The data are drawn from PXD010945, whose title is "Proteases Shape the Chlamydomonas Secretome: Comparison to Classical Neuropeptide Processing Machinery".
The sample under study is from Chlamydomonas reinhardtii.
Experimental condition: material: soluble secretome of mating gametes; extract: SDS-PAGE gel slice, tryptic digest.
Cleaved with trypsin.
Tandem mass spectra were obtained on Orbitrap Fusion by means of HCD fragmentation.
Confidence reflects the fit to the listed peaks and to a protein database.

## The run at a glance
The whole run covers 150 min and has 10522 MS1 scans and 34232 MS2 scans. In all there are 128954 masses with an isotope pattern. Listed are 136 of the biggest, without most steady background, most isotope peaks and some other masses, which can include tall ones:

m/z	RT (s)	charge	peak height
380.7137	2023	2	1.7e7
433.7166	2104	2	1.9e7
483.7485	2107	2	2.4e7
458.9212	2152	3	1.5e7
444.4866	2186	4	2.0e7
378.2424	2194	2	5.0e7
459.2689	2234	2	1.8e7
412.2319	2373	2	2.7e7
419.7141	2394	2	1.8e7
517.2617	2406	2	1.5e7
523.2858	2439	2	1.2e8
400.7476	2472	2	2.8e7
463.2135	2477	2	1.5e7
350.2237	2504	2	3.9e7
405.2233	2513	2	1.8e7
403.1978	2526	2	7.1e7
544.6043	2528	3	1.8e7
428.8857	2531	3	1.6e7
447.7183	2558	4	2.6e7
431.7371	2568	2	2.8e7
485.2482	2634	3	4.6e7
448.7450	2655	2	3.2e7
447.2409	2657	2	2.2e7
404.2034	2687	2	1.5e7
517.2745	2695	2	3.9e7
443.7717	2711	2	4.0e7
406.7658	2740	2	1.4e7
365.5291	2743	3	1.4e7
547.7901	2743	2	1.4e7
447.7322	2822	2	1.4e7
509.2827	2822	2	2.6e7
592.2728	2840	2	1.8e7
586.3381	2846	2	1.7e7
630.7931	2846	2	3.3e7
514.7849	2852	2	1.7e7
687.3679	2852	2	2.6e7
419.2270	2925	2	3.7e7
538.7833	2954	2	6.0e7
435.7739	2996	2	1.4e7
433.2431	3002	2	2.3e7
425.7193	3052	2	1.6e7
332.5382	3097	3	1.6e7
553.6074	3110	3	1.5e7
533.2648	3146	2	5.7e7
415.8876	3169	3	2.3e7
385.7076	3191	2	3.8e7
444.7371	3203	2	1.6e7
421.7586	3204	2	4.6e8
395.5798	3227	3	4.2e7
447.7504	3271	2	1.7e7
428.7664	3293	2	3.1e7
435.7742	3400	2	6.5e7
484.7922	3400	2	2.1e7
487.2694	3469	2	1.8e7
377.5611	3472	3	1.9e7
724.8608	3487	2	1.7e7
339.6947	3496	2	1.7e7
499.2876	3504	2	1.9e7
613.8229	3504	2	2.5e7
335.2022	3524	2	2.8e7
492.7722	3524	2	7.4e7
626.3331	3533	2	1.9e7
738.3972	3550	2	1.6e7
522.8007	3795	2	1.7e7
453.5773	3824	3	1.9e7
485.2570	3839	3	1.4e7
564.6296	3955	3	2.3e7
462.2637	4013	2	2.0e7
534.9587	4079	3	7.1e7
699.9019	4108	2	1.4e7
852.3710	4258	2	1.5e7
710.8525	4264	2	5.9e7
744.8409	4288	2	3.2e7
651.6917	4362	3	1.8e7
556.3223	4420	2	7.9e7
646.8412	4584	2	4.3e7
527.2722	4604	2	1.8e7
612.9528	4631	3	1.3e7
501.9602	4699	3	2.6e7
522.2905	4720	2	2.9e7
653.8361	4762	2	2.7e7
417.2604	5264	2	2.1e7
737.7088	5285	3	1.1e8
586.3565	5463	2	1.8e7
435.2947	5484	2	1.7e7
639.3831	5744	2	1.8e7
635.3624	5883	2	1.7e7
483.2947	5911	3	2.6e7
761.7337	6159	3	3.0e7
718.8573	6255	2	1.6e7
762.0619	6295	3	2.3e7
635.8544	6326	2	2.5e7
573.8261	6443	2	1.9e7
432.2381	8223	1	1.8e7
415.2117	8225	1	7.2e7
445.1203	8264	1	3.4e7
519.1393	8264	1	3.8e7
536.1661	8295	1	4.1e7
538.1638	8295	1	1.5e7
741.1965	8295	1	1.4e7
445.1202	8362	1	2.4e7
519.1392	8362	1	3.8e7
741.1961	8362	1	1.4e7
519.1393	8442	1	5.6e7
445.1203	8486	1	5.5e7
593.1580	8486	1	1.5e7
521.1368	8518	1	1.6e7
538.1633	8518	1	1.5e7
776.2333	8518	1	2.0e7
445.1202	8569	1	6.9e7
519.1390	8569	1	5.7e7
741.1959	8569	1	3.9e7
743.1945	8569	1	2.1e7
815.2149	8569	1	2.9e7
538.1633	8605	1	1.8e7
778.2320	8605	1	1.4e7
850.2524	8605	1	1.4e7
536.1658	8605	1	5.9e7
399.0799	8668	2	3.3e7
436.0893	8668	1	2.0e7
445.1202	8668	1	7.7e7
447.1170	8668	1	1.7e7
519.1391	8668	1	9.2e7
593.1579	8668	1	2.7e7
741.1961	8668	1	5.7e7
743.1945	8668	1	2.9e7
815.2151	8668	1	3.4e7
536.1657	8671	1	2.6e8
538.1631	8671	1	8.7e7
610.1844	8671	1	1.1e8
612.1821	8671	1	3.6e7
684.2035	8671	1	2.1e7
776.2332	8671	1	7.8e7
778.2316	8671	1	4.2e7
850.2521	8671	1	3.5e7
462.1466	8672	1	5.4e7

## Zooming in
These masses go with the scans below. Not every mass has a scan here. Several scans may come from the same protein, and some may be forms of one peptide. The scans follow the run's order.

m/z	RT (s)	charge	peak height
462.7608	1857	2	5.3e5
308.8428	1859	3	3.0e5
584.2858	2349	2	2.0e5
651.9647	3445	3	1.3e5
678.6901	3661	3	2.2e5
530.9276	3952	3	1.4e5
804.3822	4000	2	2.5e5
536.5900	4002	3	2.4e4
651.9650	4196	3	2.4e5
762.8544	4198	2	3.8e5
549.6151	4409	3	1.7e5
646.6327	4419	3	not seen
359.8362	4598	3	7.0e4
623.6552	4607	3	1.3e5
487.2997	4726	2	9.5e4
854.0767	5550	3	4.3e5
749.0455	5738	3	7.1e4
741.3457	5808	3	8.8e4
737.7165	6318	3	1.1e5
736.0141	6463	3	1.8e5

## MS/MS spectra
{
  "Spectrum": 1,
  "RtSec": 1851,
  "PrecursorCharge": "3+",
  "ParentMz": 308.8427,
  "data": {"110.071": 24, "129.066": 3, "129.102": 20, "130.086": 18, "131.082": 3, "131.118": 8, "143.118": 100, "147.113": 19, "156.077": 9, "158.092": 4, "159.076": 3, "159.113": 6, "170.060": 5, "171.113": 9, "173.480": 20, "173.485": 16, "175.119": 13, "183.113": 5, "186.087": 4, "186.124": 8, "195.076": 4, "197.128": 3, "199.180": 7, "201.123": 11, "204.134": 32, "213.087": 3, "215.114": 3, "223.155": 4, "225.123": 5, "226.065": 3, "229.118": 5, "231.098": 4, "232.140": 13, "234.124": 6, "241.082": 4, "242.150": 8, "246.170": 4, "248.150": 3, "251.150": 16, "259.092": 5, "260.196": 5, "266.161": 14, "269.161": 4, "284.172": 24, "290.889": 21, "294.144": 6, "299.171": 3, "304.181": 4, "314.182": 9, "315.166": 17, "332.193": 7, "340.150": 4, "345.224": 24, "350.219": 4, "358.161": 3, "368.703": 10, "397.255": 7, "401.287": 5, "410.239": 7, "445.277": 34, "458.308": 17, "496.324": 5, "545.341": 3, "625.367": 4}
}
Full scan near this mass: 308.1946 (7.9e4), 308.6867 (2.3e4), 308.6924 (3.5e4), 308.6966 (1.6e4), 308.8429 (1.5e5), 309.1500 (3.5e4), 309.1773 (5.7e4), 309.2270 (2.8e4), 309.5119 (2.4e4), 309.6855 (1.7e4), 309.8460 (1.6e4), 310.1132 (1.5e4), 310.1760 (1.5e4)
Putative IDs:
1. AVEEVLHK (confidence 99%)
Fragment matches: immonium H (110.071); y1-H2O (129.102); y1-NH3 (130.086); a2 (143.118); y1 (147.113); b2 (171.113); y2-H2O (266.161); y2 (284.172); y5-H2O(2+) (304.181); int VEE-H2O (340.150); int VLH (350.219); int VEE (358.161); y6-H2O(2+) (368.703); y3 (397.255); y4 (496.324); y5 (625.367)

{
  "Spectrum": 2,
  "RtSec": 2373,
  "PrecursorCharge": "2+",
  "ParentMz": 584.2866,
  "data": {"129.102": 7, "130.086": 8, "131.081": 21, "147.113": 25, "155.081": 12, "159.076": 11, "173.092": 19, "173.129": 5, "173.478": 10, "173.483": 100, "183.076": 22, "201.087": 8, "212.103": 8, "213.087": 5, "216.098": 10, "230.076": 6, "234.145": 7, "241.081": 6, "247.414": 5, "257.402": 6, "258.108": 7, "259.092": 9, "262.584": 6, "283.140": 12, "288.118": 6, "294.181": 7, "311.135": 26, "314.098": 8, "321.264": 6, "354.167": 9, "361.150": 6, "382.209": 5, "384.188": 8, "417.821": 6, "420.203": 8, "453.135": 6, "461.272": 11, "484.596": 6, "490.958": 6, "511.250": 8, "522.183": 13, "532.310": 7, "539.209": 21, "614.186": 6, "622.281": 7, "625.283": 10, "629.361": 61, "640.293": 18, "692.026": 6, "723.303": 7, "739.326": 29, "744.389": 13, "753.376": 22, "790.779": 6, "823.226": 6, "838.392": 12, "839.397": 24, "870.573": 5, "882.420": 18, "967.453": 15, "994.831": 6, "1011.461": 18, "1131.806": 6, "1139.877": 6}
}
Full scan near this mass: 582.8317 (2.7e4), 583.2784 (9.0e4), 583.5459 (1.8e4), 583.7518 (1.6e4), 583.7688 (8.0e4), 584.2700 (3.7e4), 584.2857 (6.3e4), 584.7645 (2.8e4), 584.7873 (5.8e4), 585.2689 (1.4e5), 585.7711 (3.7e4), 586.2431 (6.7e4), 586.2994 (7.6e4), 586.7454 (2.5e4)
Putative IDs:
1. (pyro)-QPTNDPASQVK (confidence 99%)
Fragment matches: y1-H2O (129.102); y1-NH3 (130.086); y1 (147.113); y4 (461.272); b5-NH3 (522.183); y5 (532.310); b5 (539.209); y6 (629.361); y7 (744.389)
Probable co-eluting peptide: SAEELENYSK (2+), giving b2 (159.076); y2 (234.145); b3 (288.118); y4 (511.250); y5 (640.293); y6 (753.376); y7 (882.420); y8 (1011.461)

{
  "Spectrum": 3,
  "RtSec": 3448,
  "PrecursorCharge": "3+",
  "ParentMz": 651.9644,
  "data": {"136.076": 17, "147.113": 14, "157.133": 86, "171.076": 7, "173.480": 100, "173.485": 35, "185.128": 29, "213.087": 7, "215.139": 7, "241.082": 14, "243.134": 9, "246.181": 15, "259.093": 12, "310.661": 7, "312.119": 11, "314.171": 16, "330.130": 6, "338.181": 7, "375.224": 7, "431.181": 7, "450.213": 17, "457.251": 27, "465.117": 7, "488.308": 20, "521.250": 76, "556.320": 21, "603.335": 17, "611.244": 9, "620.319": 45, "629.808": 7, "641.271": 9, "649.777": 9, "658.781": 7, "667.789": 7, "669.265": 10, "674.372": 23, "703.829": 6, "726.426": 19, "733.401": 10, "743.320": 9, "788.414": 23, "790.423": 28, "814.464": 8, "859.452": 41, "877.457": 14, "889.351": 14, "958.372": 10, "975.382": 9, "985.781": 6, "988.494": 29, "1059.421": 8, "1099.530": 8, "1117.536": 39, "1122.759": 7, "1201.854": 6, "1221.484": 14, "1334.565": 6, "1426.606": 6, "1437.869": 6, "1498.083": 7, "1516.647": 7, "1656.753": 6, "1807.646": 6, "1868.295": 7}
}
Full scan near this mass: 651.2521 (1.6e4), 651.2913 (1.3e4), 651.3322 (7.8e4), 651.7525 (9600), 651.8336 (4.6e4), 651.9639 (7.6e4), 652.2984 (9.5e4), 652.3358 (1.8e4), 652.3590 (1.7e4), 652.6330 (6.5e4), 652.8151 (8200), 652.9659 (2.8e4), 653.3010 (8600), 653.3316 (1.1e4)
Putative IDs:
1. MDEHGVGYSTSGLVAQM(ox)R (confidence 90%)
Fragment matches: immonium Y (136.076); y5(2+) (310.661); y3 (450.213); y4-CH4SO (457.251); y4 (521.250); y5-CH4SO (556.320); b12(2+) (611.244); y5 (620.319); a6 (641.271); b13-H2O(2+) (658.781); b13(2+) (667.789); b6 (669.265); y7-CH4SO (726.426); y6 (733.401); y7 (790.423); y8-H2O (859.452); y8 (877.457); b8 (889.351); b9-H2O (958.372); b10-H2O (1059.421); b12 (1221.484); b13 (1334.565)

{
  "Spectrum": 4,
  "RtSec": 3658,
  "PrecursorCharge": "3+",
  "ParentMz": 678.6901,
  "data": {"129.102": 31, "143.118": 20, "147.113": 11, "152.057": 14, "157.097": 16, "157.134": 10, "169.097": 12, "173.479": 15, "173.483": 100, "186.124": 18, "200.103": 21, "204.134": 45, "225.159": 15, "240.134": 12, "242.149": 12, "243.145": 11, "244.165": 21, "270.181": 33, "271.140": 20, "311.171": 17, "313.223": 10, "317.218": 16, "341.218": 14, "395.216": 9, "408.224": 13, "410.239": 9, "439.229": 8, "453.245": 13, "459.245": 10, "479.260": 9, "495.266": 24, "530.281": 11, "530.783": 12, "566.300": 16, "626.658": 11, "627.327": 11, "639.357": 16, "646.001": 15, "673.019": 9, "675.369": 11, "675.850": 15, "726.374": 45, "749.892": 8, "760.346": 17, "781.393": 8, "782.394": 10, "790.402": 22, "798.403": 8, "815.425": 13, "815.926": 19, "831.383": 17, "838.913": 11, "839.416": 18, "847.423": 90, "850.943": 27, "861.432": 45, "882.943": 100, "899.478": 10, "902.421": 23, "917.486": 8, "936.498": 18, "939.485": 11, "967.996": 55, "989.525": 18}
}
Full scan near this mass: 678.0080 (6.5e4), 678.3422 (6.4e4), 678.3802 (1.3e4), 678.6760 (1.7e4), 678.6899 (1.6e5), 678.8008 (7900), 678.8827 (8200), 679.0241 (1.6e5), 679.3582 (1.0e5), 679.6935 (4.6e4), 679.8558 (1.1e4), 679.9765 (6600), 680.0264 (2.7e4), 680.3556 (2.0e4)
Putative IDs:
1. VGLANQTTM(ox)LKGETEQIGK (confidence 99%)
Fragment matches: a2 (129.102); y1 (147.113); b2 (157.097); y2-H2O (186.124); y2 (204.134); int QI (242.149); b3 (270.181); a4 (313.223); y3 (317.218); b4 (341.218); y9(2+) (495.266); y17(3+) (626.658); precursor-NH3(3+) (673.019); y6 (675.369); y12(2+) (675.850); y13(2+) (726.374); y14-H2O(2+) (781.393); y14(2+) (790.402); y15-CH4SO(2+) (815.425); y15-CH4SO(2+) isotope (815.926); y15-NH3(2+) (838.913); y15-NH3(2+) isotope (839.416); y15(2+) (847.423); y16-CH4SO(2+) (850.943); y8 (861.432); y16(2+) (882.943); y17(2+) (939.485); y18(2+) (967.996); y9 (989.525)

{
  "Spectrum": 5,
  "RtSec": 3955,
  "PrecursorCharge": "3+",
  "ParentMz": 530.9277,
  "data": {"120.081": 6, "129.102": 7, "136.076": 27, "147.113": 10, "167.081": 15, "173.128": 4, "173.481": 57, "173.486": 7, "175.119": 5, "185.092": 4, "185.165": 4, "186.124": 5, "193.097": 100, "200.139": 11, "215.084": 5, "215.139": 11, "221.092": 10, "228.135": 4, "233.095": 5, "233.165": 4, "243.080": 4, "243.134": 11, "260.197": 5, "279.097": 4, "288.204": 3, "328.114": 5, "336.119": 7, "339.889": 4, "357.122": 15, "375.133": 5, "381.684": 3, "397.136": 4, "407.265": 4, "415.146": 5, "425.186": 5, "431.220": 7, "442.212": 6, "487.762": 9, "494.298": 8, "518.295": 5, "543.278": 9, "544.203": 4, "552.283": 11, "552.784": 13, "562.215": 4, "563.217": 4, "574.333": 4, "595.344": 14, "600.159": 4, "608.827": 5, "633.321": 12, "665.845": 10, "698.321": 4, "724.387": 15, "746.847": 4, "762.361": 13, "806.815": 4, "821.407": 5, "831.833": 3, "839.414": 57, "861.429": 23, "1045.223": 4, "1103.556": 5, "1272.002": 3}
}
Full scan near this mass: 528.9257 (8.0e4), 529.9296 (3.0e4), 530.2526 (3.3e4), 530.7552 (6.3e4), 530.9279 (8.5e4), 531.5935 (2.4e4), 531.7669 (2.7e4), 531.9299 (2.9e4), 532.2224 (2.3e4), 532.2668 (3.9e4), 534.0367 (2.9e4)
Putative IDs:
1. EMNIEIVEDEGKGK (confidence 99%)
Fragment matches: y1-H2O (129.102); y1 (147.113); y2-H2O (186.124); a2 (233.095); b2-H2O (243.080); b3-H2O (357.122); b3 (375.133); y7(2+) (381.684); y8(2+) (431.220); y9(2+) (487.762); y5 (518.295); y10-H2O(2+) (543.278); y10(2+) (552.283); y10(2+) isotope (552.784); y11(2+) (608.827); y6 (633.321); y12(2+) (665.845); y7 (762.361); y8 (861.429); y10 (1103.556)
Probable co-eluting peptide: GYDETSFLK (2+), giving b2 (221.092); y2 (260.197); b3 (336.119); y3 (407.265); y4 (494.298); y5 (595.344); y6 (724.387); y7 (839.414)

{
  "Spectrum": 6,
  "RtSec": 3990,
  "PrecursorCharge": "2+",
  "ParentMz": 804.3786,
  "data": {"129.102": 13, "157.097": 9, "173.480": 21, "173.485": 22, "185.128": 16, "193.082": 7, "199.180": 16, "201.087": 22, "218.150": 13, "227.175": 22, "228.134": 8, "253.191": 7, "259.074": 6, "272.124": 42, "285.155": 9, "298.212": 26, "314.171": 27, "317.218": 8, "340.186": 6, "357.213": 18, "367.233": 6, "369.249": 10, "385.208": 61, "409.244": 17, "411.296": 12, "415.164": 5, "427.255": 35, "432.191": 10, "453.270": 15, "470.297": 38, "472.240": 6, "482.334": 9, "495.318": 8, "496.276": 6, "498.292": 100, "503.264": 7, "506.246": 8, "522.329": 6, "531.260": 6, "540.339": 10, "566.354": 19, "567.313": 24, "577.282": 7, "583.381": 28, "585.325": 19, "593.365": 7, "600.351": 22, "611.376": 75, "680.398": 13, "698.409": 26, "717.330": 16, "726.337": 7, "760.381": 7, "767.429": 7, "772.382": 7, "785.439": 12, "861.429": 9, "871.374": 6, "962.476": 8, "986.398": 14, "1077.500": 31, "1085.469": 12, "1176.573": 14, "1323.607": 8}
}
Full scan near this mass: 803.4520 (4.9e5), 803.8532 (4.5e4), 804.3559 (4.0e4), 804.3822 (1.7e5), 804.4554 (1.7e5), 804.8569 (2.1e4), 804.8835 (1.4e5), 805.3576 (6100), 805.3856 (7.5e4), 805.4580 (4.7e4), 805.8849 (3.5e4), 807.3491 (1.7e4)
Putative IDs:
1. GVQM(ox)VDTTC(cam)PWVAK (confidence 99%)
Fragment matches: a2 (129.102); b2 (157.097); y2 (218.150); b3 (285.155); y3 (317.218); b4-NH3 (415.164); b4 (432.191); a5 (503.264); b5 (531.260); y5 (600.351); y12-H2O(2+) (717.330); y12(2+) (726.337); y6 (760.381); precursor-CH4SO(2+) (772.382); y7 (861.429); y8 (962.476); y9 (1077.500); y10 (1176.573); y11 (1323.607)
Probable co-eluting peptide: GVAFM(ox)VDNC(cam)SYTAR (2+), giving b3 (228.134); y7 (871.374); y8 (986.398); y9 (1085.469)

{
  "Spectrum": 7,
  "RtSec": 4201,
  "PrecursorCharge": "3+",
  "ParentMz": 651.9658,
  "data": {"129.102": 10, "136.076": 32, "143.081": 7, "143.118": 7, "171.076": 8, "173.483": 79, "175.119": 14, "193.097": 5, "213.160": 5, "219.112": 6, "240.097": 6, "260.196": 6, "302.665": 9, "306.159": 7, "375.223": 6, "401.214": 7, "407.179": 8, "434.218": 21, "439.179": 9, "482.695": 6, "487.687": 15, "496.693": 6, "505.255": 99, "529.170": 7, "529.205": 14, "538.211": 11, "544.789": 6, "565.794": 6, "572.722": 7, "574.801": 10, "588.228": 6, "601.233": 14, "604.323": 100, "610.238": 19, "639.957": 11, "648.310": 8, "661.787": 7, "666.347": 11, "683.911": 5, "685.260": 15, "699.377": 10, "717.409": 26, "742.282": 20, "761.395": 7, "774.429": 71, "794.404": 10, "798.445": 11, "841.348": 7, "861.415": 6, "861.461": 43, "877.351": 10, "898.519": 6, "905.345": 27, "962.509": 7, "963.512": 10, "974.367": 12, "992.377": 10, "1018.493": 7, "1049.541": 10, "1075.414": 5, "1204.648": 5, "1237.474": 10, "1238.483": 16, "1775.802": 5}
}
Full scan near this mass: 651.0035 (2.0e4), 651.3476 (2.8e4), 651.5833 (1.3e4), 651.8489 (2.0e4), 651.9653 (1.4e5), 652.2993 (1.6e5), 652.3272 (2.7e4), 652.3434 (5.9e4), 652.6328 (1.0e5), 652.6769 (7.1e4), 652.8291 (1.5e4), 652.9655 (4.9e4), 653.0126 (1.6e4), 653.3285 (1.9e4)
Putative IDs:
1. M(ox)DEHGVGYSTSGLVAQMR (confidence 99%)
Fragment matches: immonium Y (136.076); y1 (175.119); int LV (213.160); y5(2+) (302.665); y2 (306.159); y3 (434.218); int YSTS (439.179); b9-H2O(2+) (487.687); b9(2+) (496.693); y4 (505.255); b4 (529.170); b10-H2O(2+) (538.211); y5 (604.323); b12-H2O(2+) (610.238); b6 (685.260); y6 (717.409); b7 (742.282); y7 (774.429); b8-CH4SO (841.348); y8 (861.461); a8 (877.351); b8 (905.345); y9 (962.509); b9-H2O (974.367); b9 (992.377); y10 (1049.541); b10-H2O (1075.414); b12 (1237.474)

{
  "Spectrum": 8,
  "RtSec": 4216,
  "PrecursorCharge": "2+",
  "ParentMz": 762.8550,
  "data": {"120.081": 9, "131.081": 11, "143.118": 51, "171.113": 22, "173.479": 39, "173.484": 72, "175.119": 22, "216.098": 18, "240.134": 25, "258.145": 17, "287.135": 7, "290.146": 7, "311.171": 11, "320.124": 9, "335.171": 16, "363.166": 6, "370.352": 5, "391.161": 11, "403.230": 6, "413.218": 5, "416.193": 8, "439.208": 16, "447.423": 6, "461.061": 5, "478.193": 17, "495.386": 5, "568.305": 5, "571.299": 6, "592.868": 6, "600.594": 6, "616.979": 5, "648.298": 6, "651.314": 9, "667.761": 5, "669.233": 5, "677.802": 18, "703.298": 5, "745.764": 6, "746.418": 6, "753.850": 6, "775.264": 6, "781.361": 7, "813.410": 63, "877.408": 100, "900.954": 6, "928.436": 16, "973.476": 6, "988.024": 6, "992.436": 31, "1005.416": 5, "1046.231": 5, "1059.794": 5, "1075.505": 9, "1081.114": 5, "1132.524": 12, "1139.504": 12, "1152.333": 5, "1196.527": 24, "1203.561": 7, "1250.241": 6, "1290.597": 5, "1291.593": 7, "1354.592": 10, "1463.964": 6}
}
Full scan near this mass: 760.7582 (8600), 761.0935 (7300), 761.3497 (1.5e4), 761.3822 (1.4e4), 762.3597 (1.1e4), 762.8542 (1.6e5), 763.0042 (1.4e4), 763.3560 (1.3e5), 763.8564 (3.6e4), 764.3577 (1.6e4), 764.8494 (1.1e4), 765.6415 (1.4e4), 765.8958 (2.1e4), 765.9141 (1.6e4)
Putative IDs:
1. AVSAGFDPETM(ox)LDR (confidence 99%)
Fragment matches: immonium F (120.081); a2 (143.118); b2 (171.113); y1 (175.119); int SAG (216.098); b3-H2O (240.134); b3 (258.145); y2 (290.146); b4-H2O (311.171); int GFD (320.124); int SAGF (363.166); int AGFD (391.161); y3 (403.230); y7(2+) (439.208); b7 (648.298); y5 (651.314); y12(2+) (677.802); int PETM(ox)LD (703.298); precursor-H2O(2+) (753.850); y7-CH4SO (813.410); y7 (877.408); y8-CH4SO (928.436); y8 (992.436); y9-CH4SO (1075.505); y10-CH4SO (1132.524); y9 (1139.504); y10 (1196.527); y11-CH4SO (1203.561); y12-CH4SO (1290.597); y12-CH4SO isotope (1291.593); y12 (1354.592)

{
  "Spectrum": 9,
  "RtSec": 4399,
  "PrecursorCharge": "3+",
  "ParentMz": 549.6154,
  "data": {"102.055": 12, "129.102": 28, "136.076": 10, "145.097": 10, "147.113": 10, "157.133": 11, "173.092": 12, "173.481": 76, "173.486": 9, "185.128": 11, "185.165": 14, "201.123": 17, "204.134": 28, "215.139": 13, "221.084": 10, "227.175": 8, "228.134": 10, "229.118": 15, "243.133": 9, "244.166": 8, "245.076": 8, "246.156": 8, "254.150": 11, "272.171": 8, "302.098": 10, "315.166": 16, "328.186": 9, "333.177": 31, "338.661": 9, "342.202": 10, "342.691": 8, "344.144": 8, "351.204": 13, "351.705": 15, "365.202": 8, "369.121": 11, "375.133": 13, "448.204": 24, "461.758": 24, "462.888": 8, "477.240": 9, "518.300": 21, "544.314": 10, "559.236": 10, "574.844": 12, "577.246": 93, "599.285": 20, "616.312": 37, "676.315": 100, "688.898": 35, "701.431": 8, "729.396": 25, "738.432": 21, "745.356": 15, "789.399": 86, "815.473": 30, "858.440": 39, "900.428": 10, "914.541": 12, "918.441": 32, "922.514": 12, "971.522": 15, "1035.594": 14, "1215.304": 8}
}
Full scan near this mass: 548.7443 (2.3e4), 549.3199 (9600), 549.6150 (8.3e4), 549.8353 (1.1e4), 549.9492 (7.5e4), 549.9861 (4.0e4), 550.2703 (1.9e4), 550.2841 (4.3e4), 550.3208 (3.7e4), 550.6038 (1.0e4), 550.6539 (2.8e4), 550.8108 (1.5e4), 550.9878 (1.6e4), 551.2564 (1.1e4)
Putative IDs:
1. LKEMNIEIVEDEGK (confidence 99%)
Fragment matches: immonium E (102.055); y1-H2O (129.102); y1 (147.113); int VE-CO (201.123); y2 (204.134); int IE-CO (215.139); int NI (228.134); int VE (229.118); int IE (243.133); int ED (245.076); int DEG (302.098); y3-H2O (315.166); y3 (333.177); y6(2+) (338.661); int EIV (342.202); int VED (344.144); b6(2+) (365.202); int EMN (375.133); y4 (448.204); y5-H2O (559.236); y5 (577.246); b5-NH3 (599.285); b5 (616.312); y6 (676.315); b6 (729.396); y7 (789.399); b7 (858.440); y8-H2O (900.428); y8 (918.441); b8 (971.522)

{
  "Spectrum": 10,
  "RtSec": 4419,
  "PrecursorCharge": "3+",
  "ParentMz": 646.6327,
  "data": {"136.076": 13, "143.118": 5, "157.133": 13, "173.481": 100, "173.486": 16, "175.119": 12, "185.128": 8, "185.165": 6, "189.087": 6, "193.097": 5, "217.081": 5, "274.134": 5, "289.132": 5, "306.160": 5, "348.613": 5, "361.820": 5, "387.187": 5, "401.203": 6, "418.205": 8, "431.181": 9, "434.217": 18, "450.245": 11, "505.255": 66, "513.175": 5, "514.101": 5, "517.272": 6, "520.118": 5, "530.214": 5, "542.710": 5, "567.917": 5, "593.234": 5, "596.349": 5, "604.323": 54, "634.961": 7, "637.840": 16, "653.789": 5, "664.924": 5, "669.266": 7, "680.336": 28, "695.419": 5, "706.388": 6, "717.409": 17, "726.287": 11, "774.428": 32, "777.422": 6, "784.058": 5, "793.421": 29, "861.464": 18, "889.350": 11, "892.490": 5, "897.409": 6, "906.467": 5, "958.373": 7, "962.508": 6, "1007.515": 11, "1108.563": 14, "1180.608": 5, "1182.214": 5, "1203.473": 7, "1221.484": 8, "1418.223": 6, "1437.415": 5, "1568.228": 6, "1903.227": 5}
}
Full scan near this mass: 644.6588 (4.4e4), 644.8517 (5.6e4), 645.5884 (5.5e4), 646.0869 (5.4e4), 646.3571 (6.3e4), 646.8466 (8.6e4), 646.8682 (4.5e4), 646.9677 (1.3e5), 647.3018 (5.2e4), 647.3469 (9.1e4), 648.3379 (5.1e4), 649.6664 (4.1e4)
Compared with scan 3, the neutral mass is about 16.00 Da lighter. The peaks in common include that scan's b6, b8 and b12. Moved by the same mass: scan 3's y3 to 434.217, y4 to 505.255, y5 to 604.323, y6 to 717.409, y7 to 774.428.
Putative IDs:
1. MDEHGVGYSTSGLVAQMR (confidence 99%)
Fragment matches: immonium Y (136.076); y1 (175.119); int ST (189.087); y2-NH3 (289.132); y2 (306.160); y3 (434.217); y4 (505.255); b4 (513.175); b10-H2O(2+) (530.214); y5 (604.323); b6 (669.266); y6 (717.409); b7 (726.287); y7 (774.428); y8 (861.464); b8 (889.350); b9-H2O (958.373); y9 (962.508); b12-H2O (1203.473); b12 (1221.484)
Probable co-eluting peptide: LATDVIYVAGDR (2+), giving b2 (185.128); b4 (401.203); y4 (418.205); y5 (517.272); y6 (680.336); y7 (793.421); y8 (892.490); y9 (1007.515); y10 (1108.563)

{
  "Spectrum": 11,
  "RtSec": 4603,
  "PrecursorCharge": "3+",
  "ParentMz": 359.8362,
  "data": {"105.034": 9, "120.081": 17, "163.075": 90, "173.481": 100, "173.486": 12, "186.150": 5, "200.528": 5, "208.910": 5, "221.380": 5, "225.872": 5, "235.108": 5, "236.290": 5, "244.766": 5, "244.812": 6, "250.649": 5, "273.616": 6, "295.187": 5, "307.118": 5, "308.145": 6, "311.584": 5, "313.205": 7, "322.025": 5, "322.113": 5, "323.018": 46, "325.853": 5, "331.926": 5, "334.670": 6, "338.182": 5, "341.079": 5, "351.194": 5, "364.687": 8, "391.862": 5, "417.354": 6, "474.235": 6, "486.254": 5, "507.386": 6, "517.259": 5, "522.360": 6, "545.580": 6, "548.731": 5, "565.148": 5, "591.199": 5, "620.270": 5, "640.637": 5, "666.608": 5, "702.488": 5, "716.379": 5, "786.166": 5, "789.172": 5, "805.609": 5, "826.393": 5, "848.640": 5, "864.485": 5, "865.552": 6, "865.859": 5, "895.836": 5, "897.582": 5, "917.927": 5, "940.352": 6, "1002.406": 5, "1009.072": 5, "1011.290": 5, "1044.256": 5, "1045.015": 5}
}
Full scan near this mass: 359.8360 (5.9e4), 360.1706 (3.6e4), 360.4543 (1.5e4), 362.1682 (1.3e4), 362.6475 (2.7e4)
Putative IDs:
1. NHTGHNQNR (confidence 30%)
2. DLSGSGSGAGGGR (confidence 5%)
3. something else (confidence 65%)
More than one peptide fits the precursor and some of the fragments.
Fragment matches, assuming the first: y5(2+) (334.670); y7 (826.393)

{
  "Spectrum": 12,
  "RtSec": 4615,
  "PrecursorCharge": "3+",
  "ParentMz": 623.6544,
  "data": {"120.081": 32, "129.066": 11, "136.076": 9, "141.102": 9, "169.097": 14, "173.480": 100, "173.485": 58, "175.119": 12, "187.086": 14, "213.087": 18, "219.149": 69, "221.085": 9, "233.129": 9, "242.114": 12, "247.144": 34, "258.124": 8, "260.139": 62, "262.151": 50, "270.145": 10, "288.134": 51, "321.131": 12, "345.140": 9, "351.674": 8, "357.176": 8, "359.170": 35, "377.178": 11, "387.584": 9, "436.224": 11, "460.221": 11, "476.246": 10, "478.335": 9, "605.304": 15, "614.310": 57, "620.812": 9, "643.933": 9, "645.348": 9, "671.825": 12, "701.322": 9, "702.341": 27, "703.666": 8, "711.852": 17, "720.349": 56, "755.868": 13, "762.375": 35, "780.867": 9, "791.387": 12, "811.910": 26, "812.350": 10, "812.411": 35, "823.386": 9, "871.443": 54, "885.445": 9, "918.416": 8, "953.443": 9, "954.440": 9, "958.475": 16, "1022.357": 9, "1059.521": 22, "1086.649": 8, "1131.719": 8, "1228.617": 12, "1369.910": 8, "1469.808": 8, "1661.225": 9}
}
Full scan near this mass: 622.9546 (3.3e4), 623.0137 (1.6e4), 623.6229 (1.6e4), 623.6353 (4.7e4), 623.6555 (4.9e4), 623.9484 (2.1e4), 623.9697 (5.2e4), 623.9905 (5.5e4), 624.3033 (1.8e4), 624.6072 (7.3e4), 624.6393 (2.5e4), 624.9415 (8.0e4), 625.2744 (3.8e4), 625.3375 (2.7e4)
Putative IDs:
1. VFVTNEIIHNPEVN(deam)SR (confidence 99%)
Fragment matches: immonium F (120.081); y1 (175.119); a2 (219.149); b2 (247.144); y2 (262.151); int TNE (345.140); y6(2+) (351.674); int NEI (357.176); y3-H2O (359.170); y3 (377.178); y4 (476.246); y6 (702.341); y12(2+) (711.852); y13(2+) (762.375); y14(2+) (811.910); y14(2+) isotope (812.411); y15(2+) (885.445); y8 (953.443); y8 isotope (954.440)

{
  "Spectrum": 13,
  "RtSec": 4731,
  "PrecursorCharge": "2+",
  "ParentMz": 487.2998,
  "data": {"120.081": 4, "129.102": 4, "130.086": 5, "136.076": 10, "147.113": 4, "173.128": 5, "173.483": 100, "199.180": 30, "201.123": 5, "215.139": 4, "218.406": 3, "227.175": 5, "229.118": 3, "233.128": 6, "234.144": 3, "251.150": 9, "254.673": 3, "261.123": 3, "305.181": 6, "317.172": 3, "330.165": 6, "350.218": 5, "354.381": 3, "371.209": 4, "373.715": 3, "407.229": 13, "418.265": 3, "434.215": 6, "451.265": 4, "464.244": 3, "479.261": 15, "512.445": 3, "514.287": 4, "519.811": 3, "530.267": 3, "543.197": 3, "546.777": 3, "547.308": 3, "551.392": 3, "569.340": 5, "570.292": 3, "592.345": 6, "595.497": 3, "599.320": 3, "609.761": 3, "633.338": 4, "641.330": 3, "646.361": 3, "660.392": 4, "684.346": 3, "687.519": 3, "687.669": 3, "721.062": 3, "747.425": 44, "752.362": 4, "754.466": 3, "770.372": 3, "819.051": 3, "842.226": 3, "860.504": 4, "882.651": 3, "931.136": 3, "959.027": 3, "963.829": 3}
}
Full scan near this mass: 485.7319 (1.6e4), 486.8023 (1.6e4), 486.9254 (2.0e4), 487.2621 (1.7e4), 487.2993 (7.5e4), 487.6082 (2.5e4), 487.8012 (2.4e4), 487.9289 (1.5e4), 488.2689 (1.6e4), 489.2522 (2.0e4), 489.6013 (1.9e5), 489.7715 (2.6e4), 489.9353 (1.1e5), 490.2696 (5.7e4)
Putative IDs:
1. LISLELASK (confidence 99%)
Fragment matches: y1-H2O (129.102); y1-NH3 (130.086); y1 (147.113); a2 (199.180); y4-NH3(2+) (201.123); b2 (227.175); y2 (234.144); y3 (305.181); int SLE (330.165); y4 (418.265); y5 (547.308); y6 (660.392); y7 (747.425); y8 (860.504)

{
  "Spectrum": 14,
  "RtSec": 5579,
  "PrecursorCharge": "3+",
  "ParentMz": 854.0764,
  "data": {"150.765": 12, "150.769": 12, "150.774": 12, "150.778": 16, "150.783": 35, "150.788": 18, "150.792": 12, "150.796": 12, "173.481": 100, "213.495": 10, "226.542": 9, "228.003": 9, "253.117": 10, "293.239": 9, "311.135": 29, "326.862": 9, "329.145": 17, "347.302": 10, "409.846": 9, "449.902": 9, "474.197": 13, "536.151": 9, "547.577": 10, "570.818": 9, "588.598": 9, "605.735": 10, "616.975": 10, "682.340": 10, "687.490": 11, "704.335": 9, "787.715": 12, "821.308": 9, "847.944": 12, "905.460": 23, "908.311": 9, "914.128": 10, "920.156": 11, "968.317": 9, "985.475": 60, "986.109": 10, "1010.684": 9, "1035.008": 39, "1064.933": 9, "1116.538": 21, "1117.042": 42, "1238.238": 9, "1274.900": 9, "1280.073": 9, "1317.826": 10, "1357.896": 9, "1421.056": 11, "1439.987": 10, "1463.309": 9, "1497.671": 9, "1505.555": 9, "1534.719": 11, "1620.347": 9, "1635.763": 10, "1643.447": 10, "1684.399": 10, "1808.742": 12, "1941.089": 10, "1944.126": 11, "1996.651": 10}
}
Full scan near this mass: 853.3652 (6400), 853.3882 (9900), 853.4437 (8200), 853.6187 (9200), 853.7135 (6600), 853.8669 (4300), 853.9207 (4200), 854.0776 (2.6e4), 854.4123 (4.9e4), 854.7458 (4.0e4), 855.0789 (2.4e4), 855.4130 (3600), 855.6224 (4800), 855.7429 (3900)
Putative IDs:
1. EAQYVC(cam)DYILQGGNREEFLQK (confidence 90%)
Fragment matches: b3-H2O (311.135); b3 (329.145); b4-H2O (474.197); y14(2+) (847.944); y15(2+) (905.460); y16(2+) (985.475); y17(2+) (1035.008); y18(2+) (1116.538); y18(2+) isotope (1117.042); b13 (1497.671)

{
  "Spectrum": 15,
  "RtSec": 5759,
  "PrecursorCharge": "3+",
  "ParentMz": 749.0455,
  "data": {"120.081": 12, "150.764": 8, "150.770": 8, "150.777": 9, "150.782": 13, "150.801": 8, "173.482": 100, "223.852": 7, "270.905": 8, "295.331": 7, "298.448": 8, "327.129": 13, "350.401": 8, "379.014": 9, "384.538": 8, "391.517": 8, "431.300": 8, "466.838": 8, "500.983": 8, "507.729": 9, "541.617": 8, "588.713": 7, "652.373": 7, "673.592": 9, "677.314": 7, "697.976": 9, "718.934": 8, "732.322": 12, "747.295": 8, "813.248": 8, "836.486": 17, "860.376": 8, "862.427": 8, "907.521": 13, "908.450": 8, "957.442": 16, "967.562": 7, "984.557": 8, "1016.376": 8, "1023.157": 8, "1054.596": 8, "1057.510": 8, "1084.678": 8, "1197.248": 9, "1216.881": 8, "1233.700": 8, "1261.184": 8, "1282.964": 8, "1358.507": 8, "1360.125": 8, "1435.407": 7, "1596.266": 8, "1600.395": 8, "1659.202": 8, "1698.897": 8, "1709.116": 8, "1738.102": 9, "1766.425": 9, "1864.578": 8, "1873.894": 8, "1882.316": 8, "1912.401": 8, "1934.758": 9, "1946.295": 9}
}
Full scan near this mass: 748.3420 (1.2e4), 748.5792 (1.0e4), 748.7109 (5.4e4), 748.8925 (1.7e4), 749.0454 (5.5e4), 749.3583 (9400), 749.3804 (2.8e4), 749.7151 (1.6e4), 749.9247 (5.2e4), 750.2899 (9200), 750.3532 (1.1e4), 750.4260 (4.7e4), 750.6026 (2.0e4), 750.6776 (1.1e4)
Putative IDs:
1. YSHEETIATASFASNYIIVK via the M+1 peak (confidence 90%)
Fragment matches: immonium F (120.081); b9-H2O(2+) (507.729); b6 (747.295); y7 (836.486); b7 (860.376); y8 (907.521); y9 (1054.596)

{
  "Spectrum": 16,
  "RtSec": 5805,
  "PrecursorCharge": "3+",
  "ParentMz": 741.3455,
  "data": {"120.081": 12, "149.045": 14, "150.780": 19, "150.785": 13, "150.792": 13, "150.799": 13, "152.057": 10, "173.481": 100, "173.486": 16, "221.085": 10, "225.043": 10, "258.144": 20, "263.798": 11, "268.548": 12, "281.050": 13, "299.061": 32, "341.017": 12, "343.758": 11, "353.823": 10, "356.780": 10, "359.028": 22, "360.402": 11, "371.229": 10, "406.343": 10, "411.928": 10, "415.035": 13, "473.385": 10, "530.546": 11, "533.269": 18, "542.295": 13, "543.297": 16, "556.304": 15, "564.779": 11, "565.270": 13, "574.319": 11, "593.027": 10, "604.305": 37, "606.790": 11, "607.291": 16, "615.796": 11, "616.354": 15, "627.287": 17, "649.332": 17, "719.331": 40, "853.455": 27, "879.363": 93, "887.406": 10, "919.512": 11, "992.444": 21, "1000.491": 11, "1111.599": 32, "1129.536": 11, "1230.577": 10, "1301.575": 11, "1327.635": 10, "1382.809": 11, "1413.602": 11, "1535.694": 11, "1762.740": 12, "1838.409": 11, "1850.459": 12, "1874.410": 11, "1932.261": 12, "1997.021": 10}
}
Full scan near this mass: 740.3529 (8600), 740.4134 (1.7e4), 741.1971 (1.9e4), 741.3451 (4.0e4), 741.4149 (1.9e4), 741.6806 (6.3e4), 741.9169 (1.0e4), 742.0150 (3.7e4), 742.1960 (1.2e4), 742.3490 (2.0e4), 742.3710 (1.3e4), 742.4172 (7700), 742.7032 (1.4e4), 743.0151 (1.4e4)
Putative IDs:
1. LNDHFLLM(ox)ETIC(cam)DATQER (confidence 99%)
Fragment matches: immonium F (120.081); y4 (533.269); b9(2+) (565.270); y5 (604.305); b10-H2O(2+) (606.790); b10(2+) (615.796); b5 (627.287); y6 (719.331); b7 (853.455); y7 (879.363); y8 (992.444); b8 (1000.491); b9 (1129.536); b10 (1230.577)

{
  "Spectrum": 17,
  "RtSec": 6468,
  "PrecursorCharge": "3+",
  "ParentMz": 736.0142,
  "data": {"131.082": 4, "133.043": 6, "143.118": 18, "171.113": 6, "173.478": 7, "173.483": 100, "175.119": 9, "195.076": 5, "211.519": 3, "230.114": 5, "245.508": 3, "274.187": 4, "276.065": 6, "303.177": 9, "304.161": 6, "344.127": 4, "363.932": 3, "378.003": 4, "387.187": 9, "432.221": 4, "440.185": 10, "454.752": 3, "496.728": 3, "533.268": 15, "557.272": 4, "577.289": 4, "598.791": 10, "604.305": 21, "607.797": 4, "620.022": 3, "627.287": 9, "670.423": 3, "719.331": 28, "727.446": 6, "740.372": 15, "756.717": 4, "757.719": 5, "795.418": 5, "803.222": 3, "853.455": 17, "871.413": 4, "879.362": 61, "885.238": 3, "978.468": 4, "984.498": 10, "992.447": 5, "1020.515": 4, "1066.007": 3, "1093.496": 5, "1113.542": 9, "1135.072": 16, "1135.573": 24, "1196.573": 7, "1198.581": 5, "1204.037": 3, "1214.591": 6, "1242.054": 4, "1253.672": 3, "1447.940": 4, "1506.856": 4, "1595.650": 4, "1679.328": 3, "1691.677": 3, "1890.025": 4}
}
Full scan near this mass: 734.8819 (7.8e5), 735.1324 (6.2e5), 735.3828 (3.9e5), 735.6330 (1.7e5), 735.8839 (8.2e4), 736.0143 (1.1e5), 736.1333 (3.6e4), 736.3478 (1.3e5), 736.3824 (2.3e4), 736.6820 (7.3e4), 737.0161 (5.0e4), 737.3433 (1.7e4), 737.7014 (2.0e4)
Against scan 16, the neutral mass is about 15.99 Da lighter. Shared peaks include that scan's b5, b7, y4, y5, y6, y7 and y8. Shifted by that mass, divided by the ion's charge: that scan's b8 to 984.498, b9 to 1113.542, b9(2+) to 557.272, b10 to 1214.591, b10(2+) to 607.797.
Putative IDs:
1. LNDHFLLMETIC(cam)DATQER (confidence 99%)
Fragment matches: immonium C(cam) (133.043); y1 (175.119); int TQ (230.114); int C(cam)D (276.065); y2 (304.161); y3 (432.221); y7(2+) (440.185); y8(2+) (496.728); y4 (533.268); b9(2+) (557.272); b10-H2O(2+) (598.791); y5 (604.305); b10(2+) (607.797); b5 (627.287); y6 (719.331); b6 (740.372); b7 (853.455); y7 (879.362); b8 (984.498); y8 (992.447); y9 (1093.496); b9 (1113.542); b10-H2O (1196.573); b10 (1214.591)

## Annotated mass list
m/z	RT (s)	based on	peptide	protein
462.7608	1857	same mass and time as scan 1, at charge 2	AVEEVLHK	4-hydroxy-3-methylbut-2-enyl diphosphate reductase (A8JEV9)
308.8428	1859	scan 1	AVEEVLHK	4-hydroxy-3-methylbut-2-enyl diphosphate reductase (A8JEV9)
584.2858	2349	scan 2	(pyro)-QPTNDPASQVK	4-hydroxy-3-methylbut-2-enyl diphosphate reductase (A8JEV9)
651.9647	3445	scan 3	MDEHGVGYSTSGLVAQM(ox)R	4-hydroxy-3-methylbut-2-enyl diphosphate reductase (A8JEV9)
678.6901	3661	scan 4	VGLANQTTM(ox)LKGETEQIGK	4-hydroxy-3-methylbut-2-enyl diphosphate reductase (A8JEV9)
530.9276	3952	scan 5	EMNIEIVEDEGKGK	4-hydroxy-3-methylbut-2-enyl diphosphate reductase (A8JEV9)
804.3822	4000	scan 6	GVQM(ox)VDTTC(cam)PWVAK	4-hydroxy-3-methylbut-2-enyl diphosphate reductase (A8JEV9)
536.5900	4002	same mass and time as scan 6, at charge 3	GVQM(ox)VDTTC(cam)PWVAK	4-hydroxy-3-methylbut-2-enyl diphosphate reductase (A8JEV9)
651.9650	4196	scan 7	M(ox)DEHGVGYSTSGLVAQMR	4-hydroxy-3-methylbut-2-enyl diphosphate reductase (A8JEV9)
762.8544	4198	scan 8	AVSAGFDPETM(ox)LDR	4-hydroxy-3-methylbut-2-enyl diphosphate reductase (A8JEV9)
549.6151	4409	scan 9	LKEMNIEIVEDEGK	4-hydroxy-3-methylbut-2-enyl diphosphate reductase (A8JEV9)
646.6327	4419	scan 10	MDEHGVGYSTSGLVAQMR	4-hydroxy-3-methylbut-2-enyl diphosphate reductase (A8JEV9)
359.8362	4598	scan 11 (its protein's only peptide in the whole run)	NHTGHNQNR (only a guess)	60S ribosomal protein L29 (A8IX67), if the peptide is right (rests on one peptide)
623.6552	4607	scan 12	VFVTNEIIHNPEVN(deam)SR	4-hydroxy-3-methylbut-2-enyl diphosphate reductase (A8JEV9)
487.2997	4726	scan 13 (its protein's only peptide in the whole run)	LISLELASK	Protein arginine N-methyltransferase 2 (A0A2K3E803) (rests on one peptide)
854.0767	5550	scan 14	EAQYVC(cam)DYILQGGNREEFLQK	4-hydroxy-3-methylbut-2-enyl diphosphate reductase (A8JEV9)
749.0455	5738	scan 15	YSHEETIATASFASNYIIVK via the M+1 peak	4-hydroxy-3-methylbut-2-enyl diphosphate reductase (A8JEV9)
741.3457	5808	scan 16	LNDHFLLM(ox)ETIC(cam)DATQER	4-hydroxy-3-methylbut-2-enyl diphosphate reductase (A8JEV9)
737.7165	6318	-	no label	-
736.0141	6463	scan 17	LNDHFLLMETIC(cam)DATQER	4-hydroxy-3-methylbut-2-enyl diphosphate reductase (A8JEV9)

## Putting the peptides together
- Scans 1, 2, 3, 4, 5, 6, 7, 8, 9, 10, 12, 14, 15, 16 and 17: 12 peptides of 4-hydroxy-3-methylbut-2-enyl diphosphate reductase (CHLRE_08g372950v5, A8JEV9). These scans cover residues 60-88, 132-163, 193-206, 227-246, 250-270, 274-306, 321-338 and 431-438 of its 465 residues.